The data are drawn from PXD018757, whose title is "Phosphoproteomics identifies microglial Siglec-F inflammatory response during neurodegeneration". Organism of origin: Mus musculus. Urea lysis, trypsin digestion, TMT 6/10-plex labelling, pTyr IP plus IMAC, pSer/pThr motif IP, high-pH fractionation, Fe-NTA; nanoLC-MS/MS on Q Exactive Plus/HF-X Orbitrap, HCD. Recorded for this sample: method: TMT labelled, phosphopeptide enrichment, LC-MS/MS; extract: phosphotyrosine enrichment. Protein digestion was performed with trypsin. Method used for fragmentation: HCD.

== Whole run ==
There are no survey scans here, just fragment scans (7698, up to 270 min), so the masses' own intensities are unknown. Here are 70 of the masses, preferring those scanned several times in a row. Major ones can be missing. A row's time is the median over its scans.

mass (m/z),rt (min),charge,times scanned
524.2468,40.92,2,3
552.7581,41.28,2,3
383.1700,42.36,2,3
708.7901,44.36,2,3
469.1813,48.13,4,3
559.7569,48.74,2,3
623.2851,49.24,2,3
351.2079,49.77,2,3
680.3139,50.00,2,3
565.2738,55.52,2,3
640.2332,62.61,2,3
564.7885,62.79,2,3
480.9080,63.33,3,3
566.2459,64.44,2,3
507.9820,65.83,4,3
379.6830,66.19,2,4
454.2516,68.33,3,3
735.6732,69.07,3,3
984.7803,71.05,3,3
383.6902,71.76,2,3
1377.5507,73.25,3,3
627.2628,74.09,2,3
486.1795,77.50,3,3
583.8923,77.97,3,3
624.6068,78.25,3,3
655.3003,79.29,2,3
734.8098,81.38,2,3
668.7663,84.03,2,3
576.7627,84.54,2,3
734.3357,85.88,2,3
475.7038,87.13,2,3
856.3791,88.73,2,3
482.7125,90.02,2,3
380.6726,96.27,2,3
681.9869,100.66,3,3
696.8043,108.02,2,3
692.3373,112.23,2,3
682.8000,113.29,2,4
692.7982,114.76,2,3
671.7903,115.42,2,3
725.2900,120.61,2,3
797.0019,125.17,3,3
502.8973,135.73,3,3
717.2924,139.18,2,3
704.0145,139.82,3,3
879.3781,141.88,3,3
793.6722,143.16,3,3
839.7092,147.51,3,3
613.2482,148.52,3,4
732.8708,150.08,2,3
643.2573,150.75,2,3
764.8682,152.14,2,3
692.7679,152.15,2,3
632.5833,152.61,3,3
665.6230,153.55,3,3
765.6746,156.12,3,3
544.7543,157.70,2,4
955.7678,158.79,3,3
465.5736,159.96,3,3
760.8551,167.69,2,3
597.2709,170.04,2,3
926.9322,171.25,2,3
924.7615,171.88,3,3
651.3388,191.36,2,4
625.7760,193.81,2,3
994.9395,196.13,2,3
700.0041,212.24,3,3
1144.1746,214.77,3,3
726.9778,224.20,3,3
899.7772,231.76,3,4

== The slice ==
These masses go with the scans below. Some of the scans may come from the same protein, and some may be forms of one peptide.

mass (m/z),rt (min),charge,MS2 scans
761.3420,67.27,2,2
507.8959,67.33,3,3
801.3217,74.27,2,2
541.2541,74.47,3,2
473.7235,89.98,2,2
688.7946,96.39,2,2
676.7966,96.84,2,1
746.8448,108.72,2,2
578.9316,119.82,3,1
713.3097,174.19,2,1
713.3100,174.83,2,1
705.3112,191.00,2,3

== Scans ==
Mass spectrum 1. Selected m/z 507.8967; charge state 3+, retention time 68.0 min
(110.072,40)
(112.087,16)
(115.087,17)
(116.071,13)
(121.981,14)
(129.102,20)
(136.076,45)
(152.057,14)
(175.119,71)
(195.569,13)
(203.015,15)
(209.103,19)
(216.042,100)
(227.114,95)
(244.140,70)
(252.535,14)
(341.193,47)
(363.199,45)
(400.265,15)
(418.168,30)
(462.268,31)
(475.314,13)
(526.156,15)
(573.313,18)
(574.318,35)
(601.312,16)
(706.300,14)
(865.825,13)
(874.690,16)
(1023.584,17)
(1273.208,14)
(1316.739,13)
Top candidate: SRPPYT(ph)DYVSTR (confidence 0.50) / SRPPYTDY(ph)VSTR (confidence 0.45)
These differ only in where the modification sits.
Fragment assignments under the best match: 112.087 immonium R-NH3 | 136.076 immonium Y | 175.119 y1 | 227.114 b2-NH3 | 244.140 b2 | 341.193 b3 | 363.199 y3 | 462.268 y4 | 573.313 a5 | 601.312 b5

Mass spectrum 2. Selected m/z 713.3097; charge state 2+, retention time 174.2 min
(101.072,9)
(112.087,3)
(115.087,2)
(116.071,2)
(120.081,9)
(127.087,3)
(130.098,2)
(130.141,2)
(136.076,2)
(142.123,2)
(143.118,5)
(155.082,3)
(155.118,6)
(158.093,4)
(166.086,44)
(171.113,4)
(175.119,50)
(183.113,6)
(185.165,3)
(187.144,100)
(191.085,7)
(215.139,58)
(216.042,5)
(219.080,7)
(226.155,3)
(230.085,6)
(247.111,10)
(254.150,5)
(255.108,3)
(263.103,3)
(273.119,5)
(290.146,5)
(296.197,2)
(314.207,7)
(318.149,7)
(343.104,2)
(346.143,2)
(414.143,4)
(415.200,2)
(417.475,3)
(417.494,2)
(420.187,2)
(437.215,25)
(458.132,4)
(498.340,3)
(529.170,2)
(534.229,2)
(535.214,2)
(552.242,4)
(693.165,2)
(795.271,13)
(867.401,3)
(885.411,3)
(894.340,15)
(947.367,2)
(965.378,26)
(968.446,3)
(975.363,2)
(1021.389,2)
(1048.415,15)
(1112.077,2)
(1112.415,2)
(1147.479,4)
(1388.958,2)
Top candidate: TLVM(ox)AVY(ph)DFDR (confidence 0.99)
Fragment assignments: 112.087 immonium R-NH3 | 120.081 immonium F | 136.076 immonium Y | 143.118 internal-AV-CO | 158.093 y1-NH3 | 171.113 internal-AV | 175.119 y1 | 187.144 a2 | 191.085 internal-M(ox)A-CO | 215.139 b2 | 216.042 immonium Y(ph) | 219.080 internal-M(ox)A | 247.111 internal-VM(ox) | 263.103 internal-DF | 273.119 y2-NH3 | 290.146 y2 | 296.197 b3-H2O | 314.207 b3 | 318.149 internal-VM(ox)A | 343.104 internal-VY(ph) | 414.143 internal-AVY(ph) | 420.187 y3-NH3 | 437.215 y3 | 458.132 internal-VY(ph)D | 529.170 internal-AVY(ph)D | 534.229 y4-H2O | 535.214 y4-NH3 | 552.242 y4 | 795.271 y5 | 894.340 y6 | 947.367 y7-H2O | 965.378 y7 | 1048.415 y8-CH4SO | 1112.415 y8 | 1147.479 y9-CH4SO

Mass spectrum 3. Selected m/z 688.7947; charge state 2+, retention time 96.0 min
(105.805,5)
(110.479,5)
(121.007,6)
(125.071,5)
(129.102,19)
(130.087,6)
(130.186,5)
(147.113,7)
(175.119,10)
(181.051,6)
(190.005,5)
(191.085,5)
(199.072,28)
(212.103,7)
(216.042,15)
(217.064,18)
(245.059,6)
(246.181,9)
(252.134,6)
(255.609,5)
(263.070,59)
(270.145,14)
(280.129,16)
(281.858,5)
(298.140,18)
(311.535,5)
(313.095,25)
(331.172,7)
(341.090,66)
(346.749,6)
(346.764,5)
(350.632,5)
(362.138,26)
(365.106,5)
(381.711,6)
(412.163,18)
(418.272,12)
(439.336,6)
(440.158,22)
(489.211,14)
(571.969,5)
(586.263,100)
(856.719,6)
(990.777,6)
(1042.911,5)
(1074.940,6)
Top candidate: M(ox)DVGGLSDPY(ph)VK (confidence 0.99)
Fragment assignments: 129.102 y1-H2O | 130.087 y1-NH3 | 147.113 y1 | 199.072 b2-CH4SO | 216.042 immonium Y(ph) | 245.059 b2-H2O | 246.181 y2 | 263.070 b2 | 298.140 b3-CH4SO | 362.138 b3 | 440.158 internal-PY(ph)V | 489.211 y3 | 586.263 y4

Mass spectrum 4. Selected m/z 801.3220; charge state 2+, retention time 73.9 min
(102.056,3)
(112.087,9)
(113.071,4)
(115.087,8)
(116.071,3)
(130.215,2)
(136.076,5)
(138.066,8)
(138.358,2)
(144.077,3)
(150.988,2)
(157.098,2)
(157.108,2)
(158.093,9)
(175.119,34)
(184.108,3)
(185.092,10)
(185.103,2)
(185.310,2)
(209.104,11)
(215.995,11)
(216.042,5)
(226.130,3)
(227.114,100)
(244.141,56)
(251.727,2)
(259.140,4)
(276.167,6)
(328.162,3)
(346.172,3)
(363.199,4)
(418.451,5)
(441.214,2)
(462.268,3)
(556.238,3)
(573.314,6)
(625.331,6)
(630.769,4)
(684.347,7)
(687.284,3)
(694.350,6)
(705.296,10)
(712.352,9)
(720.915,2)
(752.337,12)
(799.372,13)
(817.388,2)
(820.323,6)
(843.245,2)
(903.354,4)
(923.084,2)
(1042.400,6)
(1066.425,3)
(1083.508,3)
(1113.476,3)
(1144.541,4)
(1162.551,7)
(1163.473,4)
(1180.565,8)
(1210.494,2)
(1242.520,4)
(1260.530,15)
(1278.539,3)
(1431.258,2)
Top candidate: SRPPYT(ph)DY(ph)VSTR (confidence 0.99)
Fragment assignments: 112.087 immonium R-NH3 | 136.076 immonium Y | 157.108 y1-H2O | 158.093 y1-NH3 | 175.119 y1 | 216.042 immonium Y(ph) | 226.130 b2-H2O | 227.114 b2-NH3 | 244.141 b2 | 259.140 y2-NH3 | 276.167 y2 | 346.172 y3-NH3 | 363.199 y3 | 462.268 y4 | 630.769 y10-H3PO4²⁺ | 684.347 b6-H3PO4 | 687.284 y5-H2O | 705.296 y5 | 752.337 parent-H3PO4²⁺ | 799.372 b7-H3PO4 | 820.323 y6 | 903.354 y7-H3PO4 | 1042.400 b8-H3PO4 | 1066.425 y8-H3PO4 | 1163.473 y9-H3PO4 | 1260.530 y10-H3PO4

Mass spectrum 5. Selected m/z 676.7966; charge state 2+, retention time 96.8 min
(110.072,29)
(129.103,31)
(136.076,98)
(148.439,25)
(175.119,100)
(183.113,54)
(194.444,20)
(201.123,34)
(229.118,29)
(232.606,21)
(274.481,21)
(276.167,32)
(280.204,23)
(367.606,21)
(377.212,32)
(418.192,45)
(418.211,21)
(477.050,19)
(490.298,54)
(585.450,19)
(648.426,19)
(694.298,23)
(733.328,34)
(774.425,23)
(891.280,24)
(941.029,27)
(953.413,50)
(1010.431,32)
Top candidate: LDNGGYY(ph)ITTR (confidence 0.95)
Fragment assignments: 136.076 immonium Y | 175.119 y1 | 201.123 a2 | 229.118 b2 | 276.167 y2 | 377.212 y3 | 490.298 y4 | 733.328 y5 | 953.413 y7 | 1010.431 y8

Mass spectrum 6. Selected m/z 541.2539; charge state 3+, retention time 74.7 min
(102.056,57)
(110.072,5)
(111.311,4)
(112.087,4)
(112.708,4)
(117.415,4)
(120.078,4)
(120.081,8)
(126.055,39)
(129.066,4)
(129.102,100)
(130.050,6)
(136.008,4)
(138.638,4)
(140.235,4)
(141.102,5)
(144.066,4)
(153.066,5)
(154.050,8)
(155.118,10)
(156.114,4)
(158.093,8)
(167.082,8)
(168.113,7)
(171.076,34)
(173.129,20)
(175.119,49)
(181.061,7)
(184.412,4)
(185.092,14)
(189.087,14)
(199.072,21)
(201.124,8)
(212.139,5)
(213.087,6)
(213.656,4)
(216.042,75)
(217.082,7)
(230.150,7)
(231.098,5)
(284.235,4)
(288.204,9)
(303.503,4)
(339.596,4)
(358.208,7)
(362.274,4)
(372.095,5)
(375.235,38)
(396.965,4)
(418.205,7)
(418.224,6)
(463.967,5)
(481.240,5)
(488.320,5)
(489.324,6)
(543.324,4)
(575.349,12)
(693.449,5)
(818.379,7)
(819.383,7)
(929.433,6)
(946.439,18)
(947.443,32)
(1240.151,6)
Top candidate: ESETTKGAY(ph)SLSIR (confidence 0.99)
Fragment assignments: 102.056 a1 | 112.087 immonium R-NH3 | 158.093 y1-NH3 | 175.119 y1 | 189.087 a2 | 199.072 b2-H2O | 216.042 immonium Y(ph) | 217.082 b2 | 288.204 y2 | 358.208 y3-NH3 | 372.095 internal-GAY(ph) | 375.235 y3 | 488.320 y4 | 575.349 y5 | 818.379 y6 | 946.439 y8

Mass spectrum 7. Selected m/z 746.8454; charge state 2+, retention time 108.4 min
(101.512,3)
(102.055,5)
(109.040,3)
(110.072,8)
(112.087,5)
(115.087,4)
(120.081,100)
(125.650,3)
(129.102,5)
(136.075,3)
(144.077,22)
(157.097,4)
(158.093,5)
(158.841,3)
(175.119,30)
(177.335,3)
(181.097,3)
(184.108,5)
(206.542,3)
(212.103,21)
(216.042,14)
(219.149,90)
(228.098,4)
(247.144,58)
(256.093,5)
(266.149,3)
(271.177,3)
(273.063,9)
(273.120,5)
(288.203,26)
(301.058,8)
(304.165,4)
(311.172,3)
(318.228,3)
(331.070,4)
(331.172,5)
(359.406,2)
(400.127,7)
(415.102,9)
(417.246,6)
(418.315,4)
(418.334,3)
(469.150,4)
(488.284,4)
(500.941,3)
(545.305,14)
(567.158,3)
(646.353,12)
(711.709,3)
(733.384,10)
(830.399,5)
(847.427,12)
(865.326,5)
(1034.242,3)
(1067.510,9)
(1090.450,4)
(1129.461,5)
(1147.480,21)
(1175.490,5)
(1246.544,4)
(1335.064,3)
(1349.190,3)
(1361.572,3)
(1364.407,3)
Top candidate: VFVGY(ph)NSTGAELR (confidence 0.99)
Fragment assignments: 102.055 immonium E | 112.087 immonium R-NH3 | 120.081 immonium F | 129.102 internal-VG-CO | 136.075 immonium Y | 157.097 internal-VG | 158.093 y1-NH3 | 175.119 y1 | 216.042 immonium Y(ph) | 219.149 a2 | 247.144 b2 | 271.177 y2-NH3 | 273.063 internal-GY(ph)-CO | 288.203 y2 | 301.058 internal-GY(ph) | 304.165 internal-FVG | 400.127 internal-VGY(ph) | 415.102 internal-GY(ph)N | 417.246 y3 | 488.284 y4 | 545.305 y5 | 646.353 y6 | 733.384 y7 | 830.399 y8-NH3 | 847.427 y8 | 1090.450 y9 | 1129.461 y10-H2O | 1147.480 y10 | 1246.544 y11

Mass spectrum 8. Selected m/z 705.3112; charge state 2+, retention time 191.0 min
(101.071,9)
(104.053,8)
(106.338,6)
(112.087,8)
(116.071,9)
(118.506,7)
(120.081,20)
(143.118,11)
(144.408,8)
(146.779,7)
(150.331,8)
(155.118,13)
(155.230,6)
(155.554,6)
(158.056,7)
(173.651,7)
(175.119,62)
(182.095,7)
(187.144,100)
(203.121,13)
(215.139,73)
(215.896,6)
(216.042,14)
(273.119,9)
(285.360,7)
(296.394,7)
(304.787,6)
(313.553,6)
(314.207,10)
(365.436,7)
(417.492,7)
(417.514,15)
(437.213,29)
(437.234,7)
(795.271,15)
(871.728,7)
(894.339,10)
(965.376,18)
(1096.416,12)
Relative to scan 2, this peptide measures about 16.00 Da lighter. Recurring here: scan 2's b2, b3, y1, y3, y5, y6 and y7. Moved by the same mass: that scan's y8 to 1096.416.
Top candidate: TLVMAVY(ph)DFDR (confidence 0.99)
Fragment assignments: 104.053 immonium M | 112.087 immonium R-NH3 | 120.081 immonium F | 175.119 y1 | 187.144 a2 | 215.139 b2 | 216.042 immonium Y(ph) | 273.119 y2-NH3 | 314.207 b3 | 437.213 y3 | 795.271 y5 | 894.339 y6 | 965.376 y7 | 1096.416 y8

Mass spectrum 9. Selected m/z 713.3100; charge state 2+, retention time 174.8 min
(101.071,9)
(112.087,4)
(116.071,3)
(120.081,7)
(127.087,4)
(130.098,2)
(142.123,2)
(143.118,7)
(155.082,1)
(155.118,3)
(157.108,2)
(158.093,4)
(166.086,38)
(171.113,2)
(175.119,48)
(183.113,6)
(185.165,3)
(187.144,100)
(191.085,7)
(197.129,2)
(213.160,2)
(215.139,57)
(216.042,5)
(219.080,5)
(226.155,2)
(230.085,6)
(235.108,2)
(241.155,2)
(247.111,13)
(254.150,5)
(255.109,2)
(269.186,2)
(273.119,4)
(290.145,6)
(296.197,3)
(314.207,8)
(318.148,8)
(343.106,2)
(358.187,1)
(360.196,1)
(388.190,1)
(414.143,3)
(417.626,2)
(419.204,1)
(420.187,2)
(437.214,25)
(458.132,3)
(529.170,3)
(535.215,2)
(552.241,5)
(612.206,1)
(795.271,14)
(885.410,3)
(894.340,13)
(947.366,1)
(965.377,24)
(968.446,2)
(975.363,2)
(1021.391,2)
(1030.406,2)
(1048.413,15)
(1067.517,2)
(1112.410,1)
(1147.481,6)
Same precursor as scan 2. Recurring here: that scan's y1, y2, y3, y4, y5, y6, y7 and y8.
Top candidate: TLVM(ox)AVY(ph)DFDR (confidence 0.99)
Fragment assignments: 112.087 immonium R-NH3 | 120.081 immonium F | 143.118 internal-AV-CO | 157.108 y1-H2O | 158.093 y1-NH3 | 171.113 internal-AV | 175.119 y1 | 185.165 internal-LV-CO | 187.144 a2 | 191.085 internal-M(ox)A-CO | 197.129 b2-H2O | 213.160 internal-LV | 215.139 b2 | 216.042 immonium Y(ph) | 219.080 internal-M(ox)A | 247.111 internal-VM(ox) | 273.119 y2-NH3 | 290.145 y2 | 296.197 b3-H2O | 314.207 b3 | 318.148 internal-VM(ox)A | 343.106 internal-VY(ph) | 360.196 internal-LVM(ox) | 414.143 internal-AVY(ph) | 419.204 y3-H2O | 420.187 y3-NH3 | 437.214 y3 | 458.132 internal-VY(ph)D | 529.170 internal-AVY(ph)D | 535.215 y4-NH3 | 552.241 y4 | 795.271 y5 | 894.340 y6 | 947.366 y7-H2O | 965.377 y7 | 1048.413 y8-CH4SO | 1112.410 y8 | 1147.481 y9-CH4SO

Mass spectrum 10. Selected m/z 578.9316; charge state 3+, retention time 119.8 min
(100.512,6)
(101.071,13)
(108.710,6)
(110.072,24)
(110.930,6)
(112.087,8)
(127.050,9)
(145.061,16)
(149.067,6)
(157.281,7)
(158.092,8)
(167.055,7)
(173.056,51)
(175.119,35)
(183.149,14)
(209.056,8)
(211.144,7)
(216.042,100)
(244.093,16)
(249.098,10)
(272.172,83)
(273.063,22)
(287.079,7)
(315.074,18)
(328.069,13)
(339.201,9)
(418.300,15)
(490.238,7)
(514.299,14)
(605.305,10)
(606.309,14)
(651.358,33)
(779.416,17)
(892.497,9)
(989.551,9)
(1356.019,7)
Top candidate: DGAYATS(ph)PLQHLEPR (confidence 0.50) / DGAY(ph)ATSPLQHLEPR (confidence 0.35) / DGAYAT(ph)SPLQHLEPR (confidence 0.10)
These differ only in where the modification sits.
Fragment assignments under the best match: 101.071 immonium Q | 110.072 immonium H | 112.087 immonium R-NH3 | 145.061 a2 | 158.092 y1-NH3 | 173.056 b2 | 175.119 y1 | 183.149 internal-PL-CO | 211.144 internal-PL | 244.093 b3 | 272.172 y2 | 339.201 internal-PLQ | 514.299 y4 | 651.358 y5 | 779.416 y6 | 892.497 y7 | 989.551 y8

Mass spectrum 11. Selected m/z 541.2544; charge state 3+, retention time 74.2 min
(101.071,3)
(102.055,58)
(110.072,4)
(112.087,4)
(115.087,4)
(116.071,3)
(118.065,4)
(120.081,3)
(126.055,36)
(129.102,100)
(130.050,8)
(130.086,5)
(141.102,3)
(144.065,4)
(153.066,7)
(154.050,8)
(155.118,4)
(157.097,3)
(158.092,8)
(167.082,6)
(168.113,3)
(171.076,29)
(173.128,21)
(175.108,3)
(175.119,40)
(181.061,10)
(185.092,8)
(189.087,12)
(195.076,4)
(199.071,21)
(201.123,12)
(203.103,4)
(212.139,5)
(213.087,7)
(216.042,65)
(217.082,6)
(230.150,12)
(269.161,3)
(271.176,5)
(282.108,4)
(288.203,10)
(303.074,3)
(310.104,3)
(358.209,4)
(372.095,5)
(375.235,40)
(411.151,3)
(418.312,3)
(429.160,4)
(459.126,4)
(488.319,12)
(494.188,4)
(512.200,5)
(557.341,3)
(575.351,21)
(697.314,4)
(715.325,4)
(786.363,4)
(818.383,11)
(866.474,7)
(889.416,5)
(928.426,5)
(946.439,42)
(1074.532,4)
Same precursor as scan 6. Shared peaks include scan 6's b2, y1, y2, y3, y4, y5, y6 and y8.
Top candidate: ESETTKGAY(ph)SLSIR (confidence 0.99)
Fragment assignments: 102.055 a1 | 112.087 immonium R-NH3 | 158.092 y1-NH3 | 173.128 internal-SL-CO | 175.108 internal-TT-CO | 175.119 y1 | 185.092 internal-TT-H2O | 189.087 a2 | 199.071 b2-H2O | 201.123 internal-SL | 203.103 internal-TT | 212.139 internal-TK-H2O | 216.042 immonium Y(ph) | 217.082 b2 | 230.150 internal-TK | 271.176 y2-NH3 | 288.203 y2 | 358.209 y3-NH3 | 372.095 internal-GAY(ph) | 375.235 y3 | 429.160 b4-H2O | 459.126 internal-GAY(ph)S | 488.319 y4 | 557.341 y5-H2O | 575.351 y5 | 715.325 b7-H2O | 786.363 b8-H2O | 818.383 y6 | 889.416 y7 | 928.426 y8-H2O | 946.439 y8 | 1074.532 y9

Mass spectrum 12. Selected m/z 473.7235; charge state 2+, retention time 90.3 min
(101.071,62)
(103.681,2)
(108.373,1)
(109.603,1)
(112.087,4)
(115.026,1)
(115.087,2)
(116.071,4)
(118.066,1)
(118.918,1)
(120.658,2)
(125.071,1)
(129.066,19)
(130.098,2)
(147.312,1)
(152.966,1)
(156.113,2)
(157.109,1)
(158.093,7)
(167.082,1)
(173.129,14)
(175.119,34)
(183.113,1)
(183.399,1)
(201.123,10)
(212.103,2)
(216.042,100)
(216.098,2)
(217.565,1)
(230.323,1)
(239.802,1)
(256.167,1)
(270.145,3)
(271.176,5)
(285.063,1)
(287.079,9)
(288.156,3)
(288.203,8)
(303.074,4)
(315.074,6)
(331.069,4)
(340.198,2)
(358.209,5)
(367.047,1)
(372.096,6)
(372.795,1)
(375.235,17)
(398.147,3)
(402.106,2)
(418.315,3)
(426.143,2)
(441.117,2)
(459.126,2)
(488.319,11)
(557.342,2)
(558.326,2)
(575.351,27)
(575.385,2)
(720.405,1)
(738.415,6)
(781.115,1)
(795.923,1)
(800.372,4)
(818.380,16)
Compared with scan 6, the neutral mass is about 675.31 Da lighter. The peaks in common include scan 6's y1, y2, y3, y4, y5 and y6.
Top candidate: GAY(ph)SLSIR (confidence 0.99)
Fragment assignments: 101.071 a2 | 112.087 immonium R-NH3 | 129.066 b2 | 157.109 y1-H2O | 158.093 y1-NH3 | 173.129 internal-SL-CO | 175.119 y1 | 183.113 internal-SL-H2O | 201.123 internal-SL | 216.042 immonium Y(ph) | 270.145 internal-SLS-H2O | 271.176 y2-NH3 | 287.079 internal-AY(ph)-CO | 288.156 internal-SLS | 288.203 y2 | 303.074 internal-Y(ph)S-CO | 315.074 internal-AY(ph) | 331.069 internal-Y(ph)S | 358.209 y3-NH3 | 372.096 b3 | 375.235 y3 | 402.106 internal-AY(ph)S | 441.117 b4-H2O | 459.126 b4 | 488.319 y4 | 557.342 y5-H2O | 558.326 y5-NH3 | 575.351 y5 | 800.372 y6-H2O | 818.380 y6

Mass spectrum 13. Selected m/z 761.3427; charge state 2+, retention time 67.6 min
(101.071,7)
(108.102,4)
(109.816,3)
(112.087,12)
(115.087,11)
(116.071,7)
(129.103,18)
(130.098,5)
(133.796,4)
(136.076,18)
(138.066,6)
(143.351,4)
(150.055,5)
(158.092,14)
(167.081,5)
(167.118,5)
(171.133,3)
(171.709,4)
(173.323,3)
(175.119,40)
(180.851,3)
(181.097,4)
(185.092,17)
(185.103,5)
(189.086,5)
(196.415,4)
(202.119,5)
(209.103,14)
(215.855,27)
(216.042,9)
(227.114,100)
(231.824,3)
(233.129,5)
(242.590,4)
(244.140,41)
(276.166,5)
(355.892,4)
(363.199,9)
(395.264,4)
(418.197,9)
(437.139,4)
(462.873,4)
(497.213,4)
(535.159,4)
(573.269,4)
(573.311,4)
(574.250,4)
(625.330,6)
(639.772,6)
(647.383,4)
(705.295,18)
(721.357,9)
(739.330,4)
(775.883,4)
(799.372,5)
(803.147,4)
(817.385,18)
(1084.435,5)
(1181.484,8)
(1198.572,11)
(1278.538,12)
Relative to scan 4, the neutral mass is about 79.96 Da lighter. The peaks in common include that scan's b2, y1, y2, y3 and y5.
Top candidate: SRPPYTDY(ph)VSTR (confidence 0.99)
Fragment assignments: 112.087 immonium R-NH3 | 136.076 immonium Y | 158.092 y1-NH3 | 175.119 y1 | 189.086 internal-ST | 216.042 immonium Y(ph) | 227.114 b2-NH3 | 244.140 b2 | 276.166 y2 | 363.199 y3 | 574.250 internal-PPYTD | 639.772 y10²⁺ | 705.295 y5 | 799.372 b7-H2O | 817.385 b7 | 1084.435 y8 | 1181.484 y9 | 1278.538 y10

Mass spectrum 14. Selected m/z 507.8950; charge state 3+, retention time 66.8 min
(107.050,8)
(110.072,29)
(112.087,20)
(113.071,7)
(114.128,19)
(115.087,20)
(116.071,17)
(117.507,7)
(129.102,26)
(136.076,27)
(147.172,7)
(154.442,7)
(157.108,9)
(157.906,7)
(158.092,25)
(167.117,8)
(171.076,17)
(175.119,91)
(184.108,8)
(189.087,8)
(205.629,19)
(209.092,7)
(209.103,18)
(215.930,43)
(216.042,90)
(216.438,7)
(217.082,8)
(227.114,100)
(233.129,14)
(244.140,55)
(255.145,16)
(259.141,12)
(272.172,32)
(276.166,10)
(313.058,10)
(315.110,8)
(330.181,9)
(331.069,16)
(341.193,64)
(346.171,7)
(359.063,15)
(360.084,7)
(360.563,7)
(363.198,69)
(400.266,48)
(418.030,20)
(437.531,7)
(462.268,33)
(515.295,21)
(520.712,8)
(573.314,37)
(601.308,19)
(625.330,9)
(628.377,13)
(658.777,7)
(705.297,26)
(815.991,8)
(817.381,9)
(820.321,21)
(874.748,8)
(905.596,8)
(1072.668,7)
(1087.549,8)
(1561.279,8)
The same neutral mass as scan 13, at another charge. The peaks in common include scan 13's b2, b7, y1, y2, y3 and y5.
Top candidate: SRPPYTDY(ph)VSTR (confidence 0.98)
Fragment assignments: 112.087 immonium R-NH3 | 136.076 immonium Y | 157.108 y1-H2O | 158.092 y1-NH3 | 171.076 internal-ST-H2O | 175.119 y1 | 189.087 internal-ST | 216.042 immonium Y(ph) | 217.082 internal-TD | 227.114 b2-NH3 | 244.140 b2 | 259.141 y2-NH3 | 276.166 y2 | 331.069 internal-DY(ph)-CO | 341.193 b3 | 346.171 y3-NH3 | 359.063 internal-DY(ph) | 363.198 y3 | 462.268 y4 | 573.314 a5 | 601.308 b5 | 705.297 y5 | 817.381 b7 | 820.321 y6

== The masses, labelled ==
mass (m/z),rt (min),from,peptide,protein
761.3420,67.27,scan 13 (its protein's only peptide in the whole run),SRPPYTDY(ph)VSTR,Cilk1 (rests on one peptide)
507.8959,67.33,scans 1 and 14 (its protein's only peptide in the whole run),SRPPYTDY(ph)VSTR,Cilk1 (rests on one peptide)
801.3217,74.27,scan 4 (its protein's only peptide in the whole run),SRPPYT(ph)DY(ph)VSTR,Cilk1 (rests on one peptide)
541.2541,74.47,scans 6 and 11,ESETTKGAY(ph)SLSIR,Fyn (or a close relative)
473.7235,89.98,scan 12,GAY(ph)SLSIR,Fyn (or a close relative)
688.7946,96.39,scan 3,M(ox)DVGGLSDPY(ph)VK,Syt1 (or a close relative)
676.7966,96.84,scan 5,LDNGGYY(ph)ITTR,Fyn (or a close relative)
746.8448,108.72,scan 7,VFVGY(ph)NSTGAELR,Syt1
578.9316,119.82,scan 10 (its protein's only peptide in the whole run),DGAYATS(ph)PLQHLEPR (site uncertain),RIKEN cDNA B630019K06 gene (Q7TNS5) (rests on one peptide)
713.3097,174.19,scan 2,TLVM(ox)AVY(ph)DFDR,Syt1
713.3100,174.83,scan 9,TLVM(ox)AVY(ph)DFDR,Syt1
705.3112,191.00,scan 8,TLVMAVY(ph)DFDR,Syt1

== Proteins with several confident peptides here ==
- Scans 2, 3, 7, 8 and 9: 3 peptides of Synaptotagmin-1 (Syt1, P46096). These scans cover residues 223-233, 302-313 and 376-388 of its 421 residues. 1 of the peptides could also come from a close relative.
- Scans 5, 6, 11 and 12: 3 peptides of Tyrosine-protein kinase Fyn (Fyn, P39688). These scans cover residues 177-190 and 208-218 of its 537 residues. Each could also come from a close relative.